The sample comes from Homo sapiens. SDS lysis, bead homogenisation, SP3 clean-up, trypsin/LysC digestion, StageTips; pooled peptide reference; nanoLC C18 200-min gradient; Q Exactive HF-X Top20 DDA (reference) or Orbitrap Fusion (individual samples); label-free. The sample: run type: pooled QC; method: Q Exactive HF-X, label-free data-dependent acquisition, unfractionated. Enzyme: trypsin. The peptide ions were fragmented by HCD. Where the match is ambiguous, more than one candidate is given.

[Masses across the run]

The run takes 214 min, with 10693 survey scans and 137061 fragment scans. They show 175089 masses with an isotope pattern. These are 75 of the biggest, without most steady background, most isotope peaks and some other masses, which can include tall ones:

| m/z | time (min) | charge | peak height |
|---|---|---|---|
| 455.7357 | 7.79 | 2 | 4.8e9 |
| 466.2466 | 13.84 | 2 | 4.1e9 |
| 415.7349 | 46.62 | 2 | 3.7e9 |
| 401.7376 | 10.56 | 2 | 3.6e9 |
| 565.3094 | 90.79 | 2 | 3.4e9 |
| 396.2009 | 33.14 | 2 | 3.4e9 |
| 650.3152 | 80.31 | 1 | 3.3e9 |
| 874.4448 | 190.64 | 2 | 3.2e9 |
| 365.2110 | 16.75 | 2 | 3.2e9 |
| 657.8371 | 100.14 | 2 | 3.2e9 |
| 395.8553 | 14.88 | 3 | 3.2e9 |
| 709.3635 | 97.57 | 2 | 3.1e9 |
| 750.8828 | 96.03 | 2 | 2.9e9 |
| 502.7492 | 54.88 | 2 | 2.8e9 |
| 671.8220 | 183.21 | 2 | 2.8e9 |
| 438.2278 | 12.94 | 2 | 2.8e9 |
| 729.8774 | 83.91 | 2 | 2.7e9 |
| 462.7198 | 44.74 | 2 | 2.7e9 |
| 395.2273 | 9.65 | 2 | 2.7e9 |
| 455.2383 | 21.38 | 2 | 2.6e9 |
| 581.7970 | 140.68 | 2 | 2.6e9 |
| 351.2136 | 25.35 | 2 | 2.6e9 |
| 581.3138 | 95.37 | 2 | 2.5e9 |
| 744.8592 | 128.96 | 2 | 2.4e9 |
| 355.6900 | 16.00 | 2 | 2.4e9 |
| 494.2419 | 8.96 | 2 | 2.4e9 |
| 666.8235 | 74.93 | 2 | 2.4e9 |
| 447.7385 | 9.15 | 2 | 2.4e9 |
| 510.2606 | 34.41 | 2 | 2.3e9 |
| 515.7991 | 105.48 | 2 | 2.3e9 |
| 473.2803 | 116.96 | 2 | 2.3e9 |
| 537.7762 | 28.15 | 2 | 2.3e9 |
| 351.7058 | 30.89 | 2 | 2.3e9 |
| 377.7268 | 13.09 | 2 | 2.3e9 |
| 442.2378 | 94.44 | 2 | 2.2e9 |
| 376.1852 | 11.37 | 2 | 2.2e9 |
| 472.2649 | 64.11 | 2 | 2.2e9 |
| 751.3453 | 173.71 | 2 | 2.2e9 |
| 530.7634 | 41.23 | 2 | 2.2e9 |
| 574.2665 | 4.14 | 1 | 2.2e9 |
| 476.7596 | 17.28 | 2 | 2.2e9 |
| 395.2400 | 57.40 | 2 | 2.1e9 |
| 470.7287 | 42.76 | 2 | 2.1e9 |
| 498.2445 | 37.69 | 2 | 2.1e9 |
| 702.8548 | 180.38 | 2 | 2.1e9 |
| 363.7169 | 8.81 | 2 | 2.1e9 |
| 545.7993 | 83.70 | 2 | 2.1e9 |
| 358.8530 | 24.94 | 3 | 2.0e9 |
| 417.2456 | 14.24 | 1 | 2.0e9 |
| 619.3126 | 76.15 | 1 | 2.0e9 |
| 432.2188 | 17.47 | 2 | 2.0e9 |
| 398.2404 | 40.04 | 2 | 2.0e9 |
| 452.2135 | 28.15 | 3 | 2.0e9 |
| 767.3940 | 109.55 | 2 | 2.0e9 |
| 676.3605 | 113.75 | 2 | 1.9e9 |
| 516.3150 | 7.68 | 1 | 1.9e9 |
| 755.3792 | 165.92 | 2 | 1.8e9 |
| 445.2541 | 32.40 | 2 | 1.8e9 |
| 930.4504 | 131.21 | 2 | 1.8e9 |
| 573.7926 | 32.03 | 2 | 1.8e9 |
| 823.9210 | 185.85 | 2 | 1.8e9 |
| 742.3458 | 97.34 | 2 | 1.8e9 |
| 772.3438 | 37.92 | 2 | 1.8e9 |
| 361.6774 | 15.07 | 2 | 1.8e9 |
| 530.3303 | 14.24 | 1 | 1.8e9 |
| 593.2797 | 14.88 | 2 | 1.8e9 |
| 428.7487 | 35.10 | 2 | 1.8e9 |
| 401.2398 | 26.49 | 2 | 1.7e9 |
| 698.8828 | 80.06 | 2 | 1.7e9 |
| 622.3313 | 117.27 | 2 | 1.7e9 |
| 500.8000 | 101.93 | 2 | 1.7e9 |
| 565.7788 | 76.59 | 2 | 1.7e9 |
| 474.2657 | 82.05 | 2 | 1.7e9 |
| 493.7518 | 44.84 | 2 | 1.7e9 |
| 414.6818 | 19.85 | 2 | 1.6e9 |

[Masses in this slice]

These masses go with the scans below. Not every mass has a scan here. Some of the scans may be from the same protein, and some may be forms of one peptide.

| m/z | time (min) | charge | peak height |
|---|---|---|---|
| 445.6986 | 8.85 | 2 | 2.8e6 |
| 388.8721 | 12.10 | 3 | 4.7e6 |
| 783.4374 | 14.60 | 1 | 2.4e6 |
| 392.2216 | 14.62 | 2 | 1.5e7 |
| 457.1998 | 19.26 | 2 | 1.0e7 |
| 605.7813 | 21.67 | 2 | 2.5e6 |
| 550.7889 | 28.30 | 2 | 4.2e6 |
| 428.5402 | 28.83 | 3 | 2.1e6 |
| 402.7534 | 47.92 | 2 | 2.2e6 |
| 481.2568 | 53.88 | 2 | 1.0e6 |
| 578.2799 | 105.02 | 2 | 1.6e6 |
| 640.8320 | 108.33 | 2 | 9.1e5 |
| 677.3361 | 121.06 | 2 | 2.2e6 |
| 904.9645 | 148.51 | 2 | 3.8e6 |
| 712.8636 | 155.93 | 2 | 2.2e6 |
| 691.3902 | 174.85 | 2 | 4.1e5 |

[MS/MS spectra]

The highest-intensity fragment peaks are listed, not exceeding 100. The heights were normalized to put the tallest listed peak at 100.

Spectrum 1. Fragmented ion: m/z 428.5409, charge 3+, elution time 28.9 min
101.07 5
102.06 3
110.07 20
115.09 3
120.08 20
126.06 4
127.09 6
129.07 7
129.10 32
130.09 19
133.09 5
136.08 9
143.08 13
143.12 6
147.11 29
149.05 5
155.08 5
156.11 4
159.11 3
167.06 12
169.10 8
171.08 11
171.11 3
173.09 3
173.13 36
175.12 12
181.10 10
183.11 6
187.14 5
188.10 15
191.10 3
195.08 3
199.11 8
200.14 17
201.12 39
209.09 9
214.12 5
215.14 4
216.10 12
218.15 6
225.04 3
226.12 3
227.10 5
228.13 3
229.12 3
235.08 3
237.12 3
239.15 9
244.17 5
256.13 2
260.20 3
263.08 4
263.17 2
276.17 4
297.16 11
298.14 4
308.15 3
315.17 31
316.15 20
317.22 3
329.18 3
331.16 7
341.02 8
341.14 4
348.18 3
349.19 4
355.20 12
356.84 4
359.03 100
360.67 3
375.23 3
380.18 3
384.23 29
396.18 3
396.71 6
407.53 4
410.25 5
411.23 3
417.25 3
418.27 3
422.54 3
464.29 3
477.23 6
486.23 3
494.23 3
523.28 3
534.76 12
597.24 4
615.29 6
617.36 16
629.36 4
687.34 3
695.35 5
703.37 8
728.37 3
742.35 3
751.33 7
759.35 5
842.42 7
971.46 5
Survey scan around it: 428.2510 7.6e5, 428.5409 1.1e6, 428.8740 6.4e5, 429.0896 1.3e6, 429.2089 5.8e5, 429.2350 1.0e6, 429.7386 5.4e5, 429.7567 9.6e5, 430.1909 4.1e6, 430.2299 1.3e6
Peak labels: [(102.06, "imm. E"), (110.07, "imm. H"), (129.10, "y1-H2O"), (130.09, "y1-NH3"), (147.11, "y1"), (188.10, "a2"), (200.14, "y2-H2O"), (201.12, "y2-NH3"), (216.10, "b2"), (218.15, "y2"), (308.15, "y5++"), (349.19, "y3"), (356.84, "y9+++"), (422.54, "parent-H2O+++"), (477.23, "y8-H2O++"), (486.23, "y8++"), (494.23, "int. ENLH"), (534.76, "y9++"), (615.29, "y5"), (728.37, "y6"), (842.42, "y7"), (971.46, "y8")]
Ranked matches:
1) NTPENLHEMAK [0.99]
Protein: Endoribonuclease LACTB2 (LACTB2, Q53H82)

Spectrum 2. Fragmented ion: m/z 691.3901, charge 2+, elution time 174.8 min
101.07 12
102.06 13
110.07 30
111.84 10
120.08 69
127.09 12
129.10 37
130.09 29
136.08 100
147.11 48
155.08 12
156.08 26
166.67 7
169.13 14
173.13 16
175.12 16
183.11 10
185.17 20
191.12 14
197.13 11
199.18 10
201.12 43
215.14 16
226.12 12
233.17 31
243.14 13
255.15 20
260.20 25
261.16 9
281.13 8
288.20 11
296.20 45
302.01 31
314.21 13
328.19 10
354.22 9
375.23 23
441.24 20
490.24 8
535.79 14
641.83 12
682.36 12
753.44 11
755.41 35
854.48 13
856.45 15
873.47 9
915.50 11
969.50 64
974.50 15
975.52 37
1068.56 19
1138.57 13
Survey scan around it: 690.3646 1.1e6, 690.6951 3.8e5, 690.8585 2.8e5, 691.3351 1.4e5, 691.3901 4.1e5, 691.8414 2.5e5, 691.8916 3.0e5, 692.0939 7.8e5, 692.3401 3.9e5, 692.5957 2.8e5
Peak labels: [(101.07, "imm. Q"), (110.07, "imm. H"), (156.08, "y1"), (173.13, "a2"), (183.11, "b2-H2O"), (201.12, "b2"), (255.15, "y2"), (296.20, "b3-H2O"), (314.21, "b3"), (328.19, "int. LVD"), (354.22, "y3"), (441.24, "y4"), (755.41, "y7"), (854.48, "y8"), (969.50, "y9"), (1068.56, "y10")]
Ranked matches:
1) LSLVDVSQVSVVH [0.99]
Protein: SPRY domain-containing protein 4 (SPRYD4, Q8WW59)

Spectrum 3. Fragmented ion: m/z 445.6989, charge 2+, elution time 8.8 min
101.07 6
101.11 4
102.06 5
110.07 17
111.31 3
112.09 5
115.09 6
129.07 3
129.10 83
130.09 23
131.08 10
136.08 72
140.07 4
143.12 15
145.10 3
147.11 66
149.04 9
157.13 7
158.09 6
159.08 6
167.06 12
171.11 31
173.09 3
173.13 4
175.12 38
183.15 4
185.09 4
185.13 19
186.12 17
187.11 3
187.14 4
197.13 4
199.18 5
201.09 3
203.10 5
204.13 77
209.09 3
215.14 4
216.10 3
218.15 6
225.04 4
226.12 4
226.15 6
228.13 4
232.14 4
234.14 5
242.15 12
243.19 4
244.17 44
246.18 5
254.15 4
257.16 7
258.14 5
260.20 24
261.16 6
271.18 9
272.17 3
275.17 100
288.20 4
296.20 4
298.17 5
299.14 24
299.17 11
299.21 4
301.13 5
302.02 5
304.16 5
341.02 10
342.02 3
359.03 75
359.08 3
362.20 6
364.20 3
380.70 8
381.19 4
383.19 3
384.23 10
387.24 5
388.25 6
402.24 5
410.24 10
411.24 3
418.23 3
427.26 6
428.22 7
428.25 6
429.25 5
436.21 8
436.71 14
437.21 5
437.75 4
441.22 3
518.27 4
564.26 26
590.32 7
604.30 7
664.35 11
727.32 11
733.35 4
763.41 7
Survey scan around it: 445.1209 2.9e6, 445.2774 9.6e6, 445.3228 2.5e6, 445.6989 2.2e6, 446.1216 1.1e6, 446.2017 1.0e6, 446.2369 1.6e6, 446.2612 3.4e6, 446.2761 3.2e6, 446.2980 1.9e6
Peak labels: [(101.11, "imm. K"), (129.10, "y1-H2O"), (130.09, "y1-NH3"), (136.08, "imm. Y"), (147.11, "y1"), (261.16, "y2"), (299.14, "a2"), (362.20, "y3"), (564.26, "y5"), (727.32, "y6")]
Ranked matches:
1) YYSDTNK [0.95]
Protein: Electron transfer flavoprotein regulatory factor 1 (ETFRF1, Q6IPR1)

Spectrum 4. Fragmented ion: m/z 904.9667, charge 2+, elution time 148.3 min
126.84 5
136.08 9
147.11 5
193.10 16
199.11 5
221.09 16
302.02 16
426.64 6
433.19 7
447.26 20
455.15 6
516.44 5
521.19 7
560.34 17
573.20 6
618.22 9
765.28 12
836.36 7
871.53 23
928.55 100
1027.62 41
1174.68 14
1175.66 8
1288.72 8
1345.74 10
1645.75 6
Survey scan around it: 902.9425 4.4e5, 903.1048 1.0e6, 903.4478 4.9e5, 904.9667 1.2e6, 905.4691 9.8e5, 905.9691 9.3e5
Peak labels: [(136.08, "imm. Y"), (147.11, "y1"), (193.10, "a2"), (199.11, "int. PT"), (221.09, "b2"), (433.19, "int. NGNF"), (447.26, "y4"), (521.19, "b5"), (560.34, "y5"), (618.22, "b6-NH3"), (765.28, "b7-NH3"), (871.53, "y8"), (928.55, "y9"), (1027.62, "y10"), (1174.68, "y11"), (1288.72, "y12"), (1345.74, "y13")]
Ranked matches:
1) GYENGNFVGPTIISNVK [0.99]
Protein: Methylmalonate-semialdehyde/malonate-semialdehyde dehydrogenase [acylating], mitochondrial (ALDH6A1, Q02252)

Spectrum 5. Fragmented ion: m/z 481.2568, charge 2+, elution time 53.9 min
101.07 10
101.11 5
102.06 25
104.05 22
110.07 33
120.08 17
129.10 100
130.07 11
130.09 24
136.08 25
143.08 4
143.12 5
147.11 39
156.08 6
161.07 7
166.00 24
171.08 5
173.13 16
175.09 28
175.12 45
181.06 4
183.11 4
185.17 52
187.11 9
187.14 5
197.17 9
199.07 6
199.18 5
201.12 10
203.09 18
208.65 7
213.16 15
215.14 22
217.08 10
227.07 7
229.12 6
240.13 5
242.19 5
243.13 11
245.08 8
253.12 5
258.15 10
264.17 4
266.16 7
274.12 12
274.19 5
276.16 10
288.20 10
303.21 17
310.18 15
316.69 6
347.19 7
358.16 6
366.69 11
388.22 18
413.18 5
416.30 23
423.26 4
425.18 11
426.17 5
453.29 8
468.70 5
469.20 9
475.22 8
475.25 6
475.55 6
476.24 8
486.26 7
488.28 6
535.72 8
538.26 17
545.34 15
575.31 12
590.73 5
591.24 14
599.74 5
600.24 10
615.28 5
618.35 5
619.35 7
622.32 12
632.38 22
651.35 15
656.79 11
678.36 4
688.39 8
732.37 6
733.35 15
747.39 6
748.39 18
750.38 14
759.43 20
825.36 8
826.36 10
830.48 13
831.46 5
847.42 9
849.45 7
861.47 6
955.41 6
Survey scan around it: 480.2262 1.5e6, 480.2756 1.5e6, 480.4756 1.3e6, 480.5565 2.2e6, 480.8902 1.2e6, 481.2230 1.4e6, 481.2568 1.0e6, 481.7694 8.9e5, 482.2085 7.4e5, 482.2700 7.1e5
Peak labels: [(101.11, "imm. K"), (102.06, "imm. E"), (104.05, "imm. M"), (129.10, "y1-H2O"), (130.09, "y1-NH3"), (147.11, "y1"), (175.09, "a2"), (203.09, "b2"), (258.15, "y2-H2O"), (274.12, "b3"), (276.16, "y2"), (347.19, "y3"), (476.24, "y4"), (575.31, "y5"), (688.39, "y6"), (759.43, "y7")]
Ranked matches:
1) MAALVEAEK [0.99]
Protein: Myomegalin (PDE4DIP, Q5VU43)
Probable second peptide in the scan: IVQFSPSGK, 2+, precursor 481.77. Ions: b2 213.16, y4 388.22, y6 622.32, y7 750.38, y8 849.45

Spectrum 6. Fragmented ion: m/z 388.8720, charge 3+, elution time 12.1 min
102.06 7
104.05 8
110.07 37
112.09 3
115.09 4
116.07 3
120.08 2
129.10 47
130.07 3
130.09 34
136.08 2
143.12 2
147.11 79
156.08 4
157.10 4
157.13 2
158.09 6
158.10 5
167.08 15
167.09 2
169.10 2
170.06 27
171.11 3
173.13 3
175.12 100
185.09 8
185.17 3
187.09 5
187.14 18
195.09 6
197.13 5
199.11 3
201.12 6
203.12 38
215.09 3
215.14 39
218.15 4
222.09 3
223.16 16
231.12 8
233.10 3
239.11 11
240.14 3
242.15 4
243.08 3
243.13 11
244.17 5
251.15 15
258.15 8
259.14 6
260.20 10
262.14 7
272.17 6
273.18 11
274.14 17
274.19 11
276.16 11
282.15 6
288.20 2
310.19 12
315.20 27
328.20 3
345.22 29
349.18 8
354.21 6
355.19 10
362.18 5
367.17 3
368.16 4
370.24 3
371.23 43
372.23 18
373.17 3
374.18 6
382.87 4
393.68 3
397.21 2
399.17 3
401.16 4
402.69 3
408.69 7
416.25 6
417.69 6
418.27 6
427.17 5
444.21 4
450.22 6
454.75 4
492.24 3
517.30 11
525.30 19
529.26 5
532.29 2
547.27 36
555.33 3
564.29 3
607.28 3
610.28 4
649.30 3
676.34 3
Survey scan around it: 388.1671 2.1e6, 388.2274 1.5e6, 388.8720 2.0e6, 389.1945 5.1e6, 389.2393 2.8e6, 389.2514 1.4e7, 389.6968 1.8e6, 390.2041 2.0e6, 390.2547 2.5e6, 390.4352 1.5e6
Peak labels: [(102.06, "imm. E"), (110.07, "imm. H"), (129.10, "y1-H2O"), (130.09, "y1-NH3"), (147.11, "y1"), (201.12, "y4-NH3++"), (239.11, "b2"), (260.20, "y2"), (355.19, "y9+++"), (368.16, "b3"), (374.18, "b6++"), (382.87, "parent-H2O+++"), (408.69, "b7-H2O++"), (417.69, "b7++"), (418.27, "y4"), (444.21, "b8-H2O++"), (454.75, "y8-H2O++"), (532.29, "y9++"), (555.33, "y5"), (610.28, "b5")]
Ranked matches:
1) THELEHSAIK [0.99]
Protein: Phosphorylase b kinase regulatory subunit beta (PHKB, Q93100)

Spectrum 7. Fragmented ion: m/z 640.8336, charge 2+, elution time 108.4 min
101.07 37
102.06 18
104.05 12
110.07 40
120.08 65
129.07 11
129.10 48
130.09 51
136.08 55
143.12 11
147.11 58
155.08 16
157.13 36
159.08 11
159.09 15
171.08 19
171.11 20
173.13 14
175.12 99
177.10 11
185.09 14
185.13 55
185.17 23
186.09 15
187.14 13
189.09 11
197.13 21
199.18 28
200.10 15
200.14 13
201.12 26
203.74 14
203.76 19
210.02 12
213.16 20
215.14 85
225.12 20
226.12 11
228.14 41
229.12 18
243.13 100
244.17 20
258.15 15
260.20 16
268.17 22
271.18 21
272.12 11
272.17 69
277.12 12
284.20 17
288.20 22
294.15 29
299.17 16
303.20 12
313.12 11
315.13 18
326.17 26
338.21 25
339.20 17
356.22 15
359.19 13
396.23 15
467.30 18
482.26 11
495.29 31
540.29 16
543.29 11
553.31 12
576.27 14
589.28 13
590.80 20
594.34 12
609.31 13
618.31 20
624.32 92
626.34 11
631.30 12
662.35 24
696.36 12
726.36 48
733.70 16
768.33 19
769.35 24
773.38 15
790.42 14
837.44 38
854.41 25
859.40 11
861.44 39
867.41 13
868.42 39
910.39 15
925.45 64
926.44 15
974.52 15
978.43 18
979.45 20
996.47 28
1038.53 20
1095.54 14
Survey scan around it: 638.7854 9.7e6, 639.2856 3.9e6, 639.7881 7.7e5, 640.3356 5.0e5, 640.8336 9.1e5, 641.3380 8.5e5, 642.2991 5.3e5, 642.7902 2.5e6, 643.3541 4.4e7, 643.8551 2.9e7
Peak labels: [(101.07, "imm. Q"), (102.06, "a1"), (104.05, "imm. M"), (120.08, "imm. F"), (129.10, "y1-H2O"), (130.09, "y1-NH3"), (147.11, "y1"), (215.14, "a2"), (225.12, "b2-H2O"), (243.13, "b2"), (277.12, "y2-NH3"), (294.15, "y2"), (315.13, "int. QGE"), (338.21, "b3-H2O"), (356.22, "b3"), (540.29, "y4"), (662.35, "y6-CH4SO"), (726.36, "y6"), (854.41, "y7"), (861.44, "y8-CH4SO"), (925.45, "y8"), (1038.53, "y9")]
Ranked matches:
1) ELIAQGEFVM(ox)K [0.99]
Protein: Electron transfer flavoprotein regulatory factor 1 (ETFRF1, Q6IPR1)

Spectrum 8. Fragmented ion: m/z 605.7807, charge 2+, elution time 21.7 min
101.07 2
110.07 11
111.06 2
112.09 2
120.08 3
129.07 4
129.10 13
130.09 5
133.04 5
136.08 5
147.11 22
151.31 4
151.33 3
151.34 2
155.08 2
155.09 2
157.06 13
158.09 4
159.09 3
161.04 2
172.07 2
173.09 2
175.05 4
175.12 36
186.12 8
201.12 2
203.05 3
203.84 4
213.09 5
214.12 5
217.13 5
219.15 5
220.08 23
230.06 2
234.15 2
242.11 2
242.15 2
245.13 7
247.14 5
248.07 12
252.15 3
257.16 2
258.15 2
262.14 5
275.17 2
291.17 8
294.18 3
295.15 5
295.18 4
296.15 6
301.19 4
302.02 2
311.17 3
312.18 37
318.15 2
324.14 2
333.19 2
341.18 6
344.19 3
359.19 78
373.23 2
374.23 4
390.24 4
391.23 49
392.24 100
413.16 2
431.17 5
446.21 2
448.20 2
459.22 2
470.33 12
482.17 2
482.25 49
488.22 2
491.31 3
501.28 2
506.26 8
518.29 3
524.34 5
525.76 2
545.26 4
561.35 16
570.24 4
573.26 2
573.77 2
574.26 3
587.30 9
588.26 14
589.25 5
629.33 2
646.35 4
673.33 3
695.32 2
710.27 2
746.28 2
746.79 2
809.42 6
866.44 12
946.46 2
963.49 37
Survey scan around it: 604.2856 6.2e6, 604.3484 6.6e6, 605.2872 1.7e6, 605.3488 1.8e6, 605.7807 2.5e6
Peak labels: [(101.07, "imm. Q"), (129.10, "y1-H2O"), (130.09, "y1-NH3"), (133.04, "a1"), (136.08, "imm. Y"), (147.11, "y1"), (220.08, "a2"), (230.06, "b2-H2O"), (234.15, "y2"), (242.11, "int. SPG"), (248.07, "b2"), (291.17, "y3"), (318.15, "int. PGY"), (390.24, "y4"), (446.21, "int. PGYQ"), (482.25, "y9++"), (518.29, "y5"), (525.76, "y10++"), (574.26, "int. PGYQQ"), (629.33, "y6-NH3"), (646.35, "y6"), (673.33, "int. PGYQQV"), (809.42, "y7"), (866.44, "y8"), (946.46, "y9-NH3"), (963.49, "y9")]
Ranked matches:
1) C(cam)SPGYQQVGSK [0.99]
Protein: Protein disulfide isomerase CRELD1 (CRELD1, Q96HD1)

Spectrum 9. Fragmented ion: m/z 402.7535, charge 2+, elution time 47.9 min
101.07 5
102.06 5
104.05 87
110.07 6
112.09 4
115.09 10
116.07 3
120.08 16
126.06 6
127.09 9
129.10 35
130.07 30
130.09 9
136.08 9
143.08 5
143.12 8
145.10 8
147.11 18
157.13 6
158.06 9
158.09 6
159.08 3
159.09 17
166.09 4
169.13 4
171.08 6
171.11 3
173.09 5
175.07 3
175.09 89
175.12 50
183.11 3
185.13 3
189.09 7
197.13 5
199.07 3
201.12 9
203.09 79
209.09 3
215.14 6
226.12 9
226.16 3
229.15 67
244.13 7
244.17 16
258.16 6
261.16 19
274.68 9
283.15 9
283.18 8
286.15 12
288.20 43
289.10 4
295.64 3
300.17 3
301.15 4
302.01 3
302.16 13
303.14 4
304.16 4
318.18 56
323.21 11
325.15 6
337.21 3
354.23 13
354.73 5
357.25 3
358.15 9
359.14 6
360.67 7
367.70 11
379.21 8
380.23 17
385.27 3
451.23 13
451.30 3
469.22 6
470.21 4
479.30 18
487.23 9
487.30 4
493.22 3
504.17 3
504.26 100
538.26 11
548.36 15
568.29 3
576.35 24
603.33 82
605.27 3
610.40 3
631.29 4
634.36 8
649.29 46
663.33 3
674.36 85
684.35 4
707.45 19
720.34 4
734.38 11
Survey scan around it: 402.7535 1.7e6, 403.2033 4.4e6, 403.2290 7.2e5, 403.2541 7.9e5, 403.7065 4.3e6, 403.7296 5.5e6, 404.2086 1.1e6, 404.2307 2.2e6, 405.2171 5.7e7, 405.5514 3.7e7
Peak labels: [(229.15, "y2"), (283.18, "b3"), (337.21, "b7++"), (380.23, "b4"), (451.30, "a5"), (479.30, "b5"), (548.36, "a6"), (576.35, "b6")]
Ranked matches:
1) KGPPVPPL [0.50]
Protein: Amphiphysin (AMPH, P49418), if the peptide is right

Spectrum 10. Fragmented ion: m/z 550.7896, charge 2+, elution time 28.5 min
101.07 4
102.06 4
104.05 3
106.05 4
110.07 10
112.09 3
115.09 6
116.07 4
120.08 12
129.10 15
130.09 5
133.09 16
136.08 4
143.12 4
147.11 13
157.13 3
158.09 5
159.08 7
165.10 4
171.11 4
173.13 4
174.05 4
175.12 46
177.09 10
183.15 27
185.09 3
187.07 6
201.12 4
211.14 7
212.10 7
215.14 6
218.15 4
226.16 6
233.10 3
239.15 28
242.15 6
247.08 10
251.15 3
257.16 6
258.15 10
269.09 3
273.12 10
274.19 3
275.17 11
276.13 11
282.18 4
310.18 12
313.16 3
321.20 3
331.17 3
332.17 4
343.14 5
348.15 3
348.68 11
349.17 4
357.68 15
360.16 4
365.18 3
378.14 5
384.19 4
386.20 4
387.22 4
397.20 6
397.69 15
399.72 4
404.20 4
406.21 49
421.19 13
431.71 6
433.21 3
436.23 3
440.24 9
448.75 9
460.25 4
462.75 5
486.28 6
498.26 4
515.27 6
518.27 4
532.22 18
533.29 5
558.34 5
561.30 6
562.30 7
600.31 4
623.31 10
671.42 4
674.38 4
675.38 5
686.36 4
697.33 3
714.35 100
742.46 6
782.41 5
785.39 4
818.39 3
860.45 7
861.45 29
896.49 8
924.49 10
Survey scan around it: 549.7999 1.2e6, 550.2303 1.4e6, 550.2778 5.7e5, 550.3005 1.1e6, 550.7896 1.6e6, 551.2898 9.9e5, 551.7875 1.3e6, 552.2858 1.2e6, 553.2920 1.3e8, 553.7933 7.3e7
Peak labels: none made
Ranked matches: unassigned

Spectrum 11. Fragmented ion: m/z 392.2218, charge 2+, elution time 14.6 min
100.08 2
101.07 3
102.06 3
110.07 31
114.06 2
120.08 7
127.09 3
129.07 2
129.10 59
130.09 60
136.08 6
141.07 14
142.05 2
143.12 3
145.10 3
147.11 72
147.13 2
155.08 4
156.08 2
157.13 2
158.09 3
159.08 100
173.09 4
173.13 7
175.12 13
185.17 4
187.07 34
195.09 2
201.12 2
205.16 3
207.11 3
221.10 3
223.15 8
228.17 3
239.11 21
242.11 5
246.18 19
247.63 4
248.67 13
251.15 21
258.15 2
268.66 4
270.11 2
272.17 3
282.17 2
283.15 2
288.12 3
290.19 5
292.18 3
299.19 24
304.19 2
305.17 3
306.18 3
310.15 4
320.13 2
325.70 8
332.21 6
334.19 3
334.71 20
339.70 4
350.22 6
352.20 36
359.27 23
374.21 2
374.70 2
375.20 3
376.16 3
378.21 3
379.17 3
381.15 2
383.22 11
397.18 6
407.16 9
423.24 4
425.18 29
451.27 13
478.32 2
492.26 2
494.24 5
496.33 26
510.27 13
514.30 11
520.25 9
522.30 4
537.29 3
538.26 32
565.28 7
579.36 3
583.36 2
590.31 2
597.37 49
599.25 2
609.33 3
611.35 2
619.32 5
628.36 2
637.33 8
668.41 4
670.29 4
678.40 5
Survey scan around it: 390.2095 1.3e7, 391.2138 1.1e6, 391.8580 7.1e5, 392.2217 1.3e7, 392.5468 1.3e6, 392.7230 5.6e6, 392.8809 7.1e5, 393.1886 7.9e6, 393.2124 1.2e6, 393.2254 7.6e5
Peak labels: [(110.07, "imm. H"), (129.10, "y1-H2O"), (130.09, "y1-NH3"), (145.10, "int. AT-CO"), (147.11, "y1"), (155.08, "int. AT-H2O"), (159.08, "a2"), (173.09, "int. AT"), (187.07, "b2"), (221.10, "int. TH-H2O"), (223.15, "int. HL-CO"), (228.17, "y2-H2O"), (239.11, "int. TH"), (246.18, "y2"), (248.67, "y4++"), (251.15, "int. HL"), (270.11, "b3-H2O"), (288.12, "b3"), (290.19, "y5-H2O++"), (299.19, "y5++"), (310.15, "int. ATH"), (325.70, "y6-H2O++"), (334.19, "int. THL-H2O"), (334.71, "y6++"), (350.22, "int. HLV"), (352.20, "int. THL"), (359.27, "y3"), (383.22, "parent-H2O++"), (397.18, "a4"), (407.16, "b4-H2O"), (423.24, "int. ATHL"), (425.18, "b4"), (451.27, "int. THLV"), (478.32, "y4-H2O"), (496.33, "y4"), (510.27, "a5"), (520.25, "b5-H2O"), (538.26, "b5"), (579.36, "y5-H2O"), (597.37, "y5"), (609.33, "a6"), (619.32, "b6-H2O"), (637.33, "b6"), (668.41, "y6")]
Ranked matches:
1) DATHLVK [0.99]
Protein: S-formylglutathione hydrolase (ESD, P10768)

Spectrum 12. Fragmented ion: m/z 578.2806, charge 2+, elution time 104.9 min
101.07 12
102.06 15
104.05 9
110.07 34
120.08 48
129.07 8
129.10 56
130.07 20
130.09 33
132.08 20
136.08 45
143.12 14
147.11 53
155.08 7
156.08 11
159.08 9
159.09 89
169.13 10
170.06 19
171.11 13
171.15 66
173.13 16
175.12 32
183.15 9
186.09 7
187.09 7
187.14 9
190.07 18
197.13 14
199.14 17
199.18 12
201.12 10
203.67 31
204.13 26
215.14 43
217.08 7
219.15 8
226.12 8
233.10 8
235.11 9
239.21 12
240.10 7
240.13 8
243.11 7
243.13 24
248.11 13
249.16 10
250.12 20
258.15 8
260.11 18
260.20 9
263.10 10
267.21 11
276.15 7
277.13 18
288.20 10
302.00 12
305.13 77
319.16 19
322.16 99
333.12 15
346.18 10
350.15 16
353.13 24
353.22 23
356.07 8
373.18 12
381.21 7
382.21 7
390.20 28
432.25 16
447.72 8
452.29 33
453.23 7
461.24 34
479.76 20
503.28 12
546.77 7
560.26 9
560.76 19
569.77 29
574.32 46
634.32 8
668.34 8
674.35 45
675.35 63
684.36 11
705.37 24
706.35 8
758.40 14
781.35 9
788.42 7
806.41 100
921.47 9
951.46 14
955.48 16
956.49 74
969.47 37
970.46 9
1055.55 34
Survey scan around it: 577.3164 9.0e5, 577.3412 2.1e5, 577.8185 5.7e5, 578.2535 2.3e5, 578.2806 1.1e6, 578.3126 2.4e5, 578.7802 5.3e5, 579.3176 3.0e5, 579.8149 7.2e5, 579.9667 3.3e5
Peak labels: [(102.06, "imm. E"), (104.05, "imm. M"), (129.10, "y1-H2O"), (130.09, "y1-NH3"), (136.08, "imm. Y"), (147.11, "y1"), (159.09, "imm. W"), (258.15, "y2-H2O"), (276.15, "y2"), (322.16, "a2"), (346.18, "int. TML"), (350.15, "b2"), (373.18, "y3-NH3"), (390.20, "y3"), (461.24, "y4"), (569.77, "parent-NH3++"), (574.32, "y5"), (705.37, "y6"), (806.41, "y7"), (951.46, "y8-H2O"), (969.47, "y8")]
Ranked matches:
1) WYTMLANEK [0.99]
Protein: SPRY domain-containing protein 4 (SPRYD4, Q8WW59)

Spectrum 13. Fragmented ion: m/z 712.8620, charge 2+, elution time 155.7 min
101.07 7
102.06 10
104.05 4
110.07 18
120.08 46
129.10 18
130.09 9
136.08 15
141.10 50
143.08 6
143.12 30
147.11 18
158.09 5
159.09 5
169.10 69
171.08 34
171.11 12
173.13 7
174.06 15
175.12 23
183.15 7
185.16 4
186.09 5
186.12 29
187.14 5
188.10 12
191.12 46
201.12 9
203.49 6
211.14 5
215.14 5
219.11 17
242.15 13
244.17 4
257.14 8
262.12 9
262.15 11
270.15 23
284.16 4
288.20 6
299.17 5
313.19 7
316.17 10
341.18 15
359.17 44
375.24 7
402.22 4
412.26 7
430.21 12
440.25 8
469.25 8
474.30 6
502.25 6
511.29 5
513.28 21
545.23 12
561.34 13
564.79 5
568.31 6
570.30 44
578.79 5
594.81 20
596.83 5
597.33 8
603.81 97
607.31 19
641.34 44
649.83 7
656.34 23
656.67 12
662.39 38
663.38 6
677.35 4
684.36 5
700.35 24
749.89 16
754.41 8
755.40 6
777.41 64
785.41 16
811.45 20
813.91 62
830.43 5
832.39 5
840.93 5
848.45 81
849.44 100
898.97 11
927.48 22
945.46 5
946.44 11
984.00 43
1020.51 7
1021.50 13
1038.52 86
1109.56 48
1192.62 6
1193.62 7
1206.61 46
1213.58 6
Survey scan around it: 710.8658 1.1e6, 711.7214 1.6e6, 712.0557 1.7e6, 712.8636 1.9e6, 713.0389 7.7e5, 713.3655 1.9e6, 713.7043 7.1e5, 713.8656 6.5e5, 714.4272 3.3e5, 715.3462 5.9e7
Peak labels: [(120.08, "imm. F"), (158.09, "y1-NH3"), (159.09, "imm. W"), (175.12, "y1"), (191.12, "a2"), (219.11, "b2"), (262.15, "y2"), (316.17, "b3"), (359.17, "int. PAW(kyn)"), (375.24, "y3"), (430.21, "int. PAW(kyn)A"), (474.30, "y4"), (545.23, "int. PAW(kyn)AD"), (561.34, "y5"), (594.81, "y11-H2O++"), (603.81, "y11++"), (662.39, "y6"), (677.35, "y12++"), (777.41, "y7"), (848.45, "y8"), (1020.51, "y9-H2O"), (1021.50, "y9-NH3"), (1038.52, "y9"), (1109.56, "y10"), (1206.61, "y11")]
Ranked matches:
1) AFPAW(kyn)ADTSVLSR [0.90]
Protein: Methylmalonate-semialdehyde/malonate-semialdehyde dehydrogenase [acylating], mitochondrial (ALDH6A1, Q02252)

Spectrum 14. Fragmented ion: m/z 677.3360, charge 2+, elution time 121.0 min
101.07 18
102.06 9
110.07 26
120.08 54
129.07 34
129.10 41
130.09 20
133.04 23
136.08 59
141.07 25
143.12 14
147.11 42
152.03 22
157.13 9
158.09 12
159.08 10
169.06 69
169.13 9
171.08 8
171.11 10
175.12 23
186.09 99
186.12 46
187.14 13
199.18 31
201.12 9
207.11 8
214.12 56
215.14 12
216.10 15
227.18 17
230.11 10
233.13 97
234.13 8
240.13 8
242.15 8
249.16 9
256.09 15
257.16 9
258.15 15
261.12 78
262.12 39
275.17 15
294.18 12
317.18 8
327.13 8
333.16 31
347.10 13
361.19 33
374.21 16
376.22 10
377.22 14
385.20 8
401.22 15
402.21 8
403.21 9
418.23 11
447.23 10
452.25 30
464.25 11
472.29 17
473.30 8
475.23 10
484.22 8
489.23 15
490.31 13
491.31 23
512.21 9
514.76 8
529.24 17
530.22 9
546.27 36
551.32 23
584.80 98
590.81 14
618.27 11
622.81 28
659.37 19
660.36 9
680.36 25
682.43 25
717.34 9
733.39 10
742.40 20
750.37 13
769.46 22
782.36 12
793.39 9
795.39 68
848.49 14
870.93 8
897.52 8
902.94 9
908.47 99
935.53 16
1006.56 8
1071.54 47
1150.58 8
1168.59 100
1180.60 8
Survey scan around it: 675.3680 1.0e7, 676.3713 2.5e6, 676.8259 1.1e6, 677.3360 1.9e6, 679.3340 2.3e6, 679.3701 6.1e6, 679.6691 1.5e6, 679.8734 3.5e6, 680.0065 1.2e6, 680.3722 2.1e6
Peak labels: [(101.07, "imm. Q"), (102.06, "imm. E"), (120.08, "imm. F"), (129.10, "y1-H2O"), (130.09, "y1-NH3"), (136.08, "imm. Y"), (147.11, "y1"), (158.09, "a2"), (169.06, "b2-NH3"), (186.09, "b2"), (240.13, "int. VGT-H2O"), (258.15, "int. VGT"), (294.18, "y2"), (374.21, "int. PYI"), (377.22, "y3-H2O"), (452.25, "y4"), (489.23, "int. PYID"), (551.32, "y5"), (584.80, "y10++"), (680.36, "y6"), (717.34, "int. PYIDEV"), (795.39, "y7"), (908.47, "y8"), (1071.54, "y9"), (1150.58, "y10-H2O"), (1168.59, "y10")]
Ranked matches:
1) GQPYIDEVGTFK [0.99]
Protein: Myelin protein P0 (MPZ, P25189)

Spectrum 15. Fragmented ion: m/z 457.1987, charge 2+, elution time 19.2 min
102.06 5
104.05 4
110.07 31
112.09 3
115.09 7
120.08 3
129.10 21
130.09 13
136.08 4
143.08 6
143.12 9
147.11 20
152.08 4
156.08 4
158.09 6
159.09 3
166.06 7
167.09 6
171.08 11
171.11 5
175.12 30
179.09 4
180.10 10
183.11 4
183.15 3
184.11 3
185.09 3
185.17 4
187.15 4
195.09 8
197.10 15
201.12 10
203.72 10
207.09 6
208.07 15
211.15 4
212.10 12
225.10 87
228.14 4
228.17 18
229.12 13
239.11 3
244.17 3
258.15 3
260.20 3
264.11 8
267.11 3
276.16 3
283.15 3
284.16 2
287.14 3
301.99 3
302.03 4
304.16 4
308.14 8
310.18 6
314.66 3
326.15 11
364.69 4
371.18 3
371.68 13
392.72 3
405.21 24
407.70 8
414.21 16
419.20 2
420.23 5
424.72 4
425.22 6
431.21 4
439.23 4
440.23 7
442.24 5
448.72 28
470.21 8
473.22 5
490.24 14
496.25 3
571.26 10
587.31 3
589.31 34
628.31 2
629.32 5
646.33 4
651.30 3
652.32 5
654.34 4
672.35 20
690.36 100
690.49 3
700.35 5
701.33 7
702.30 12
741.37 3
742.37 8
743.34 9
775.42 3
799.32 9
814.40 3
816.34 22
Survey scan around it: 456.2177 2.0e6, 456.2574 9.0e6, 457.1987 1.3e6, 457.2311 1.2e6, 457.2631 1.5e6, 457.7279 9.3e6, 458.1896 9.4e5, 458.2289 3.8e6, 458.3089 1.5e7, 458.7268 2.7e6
Peak labels: [(104.05, "imm. M"), (129.10, "y1-H2O"), (130.09, "y1-NH3"), (136.08, "imm. Y"), (147.11, "y1"), (184.11, "a2"), (212.10, "b2"), (310.18, "y2"), (470.21, "y3"), (571.26, "y4"), (702.30, "y5"), (799.32, "y6-NH3"), (816.34, "y6")]
Ranked matches:
1) PNMTC(cam)YK [0.90]
Protein: Methylmalonate-semialdehyde/malonate-semialdehyde dehydrogenase [acylating], mitochondrial (ALDH6A1, Q02252)

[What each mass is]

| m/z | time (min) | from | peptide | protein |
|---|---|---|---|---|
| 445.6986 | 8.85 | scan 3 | YYSDTNK | ETFRF1 |
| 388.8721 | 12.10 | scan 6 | THELEHSAIK | PHKB |
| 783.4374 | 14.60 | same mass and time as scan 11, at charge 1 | DATHLVK | ESD |
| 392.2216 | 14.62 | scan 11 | DATHLVK | ESD |
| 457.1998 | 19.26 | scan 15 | PNMTC(cam)YK | ALDH6A1 |
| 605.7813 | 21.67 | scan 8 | C(cam)SPGYQQVGSK | CRELD1 |
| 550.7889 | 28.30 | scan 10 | not assigned | - |
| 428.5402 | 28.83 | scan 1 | NTPENLHEMAK | LACTB2 |
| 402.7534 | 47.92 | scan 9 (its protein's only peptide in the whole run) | KGPPVPPL (uncertain) | AMPH, if the peptide is right (rests on one peptide) |
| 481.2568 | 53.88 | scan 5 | MAALVEAEK | PDE4DIP |
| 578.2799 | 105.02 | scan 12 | WYTMLANEK | SPRYD4 |
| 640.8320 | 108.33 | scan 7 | ELIAQGEFVM(ox)K | ETFRF1 |
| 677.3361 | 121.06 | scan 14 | GQPYIDEVGTFK | MPZ |
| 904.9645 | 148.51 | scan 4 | GYENGNFVGPTIISNVK | ALDH6A1 |
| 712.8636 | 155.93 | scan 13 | AFPAW(kyn)ADTSVLSR | ALDH6A1 |
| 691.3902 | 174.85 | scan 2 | LSLVDVSQVSVVH | SPRYD4 |

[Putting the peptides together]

- Scans 2 and 12: 2 peptides of SPRY domain-containing protein 4 (SPRYD4, Q8WW59). These scans cover residues 131-139 and 162-174 of its 207 residues.
- Scans 3 and 7: 2 peptides of Electron transfer flavoprotein regulatory factor 1 (ETFRF1, Q6IPR1). These scans cover residues 54-64 and 82-88 of its 90 residues.
- Scans 4, 13 and 15: 3 peptides of Methylmalonate-semialdehyde/malonate-semialdehyde dehydrogenase [acylating], mitochondrial (ALDH6A1, Q02252). These scans cover residues 89-101 and 392-415 of its 535 residues.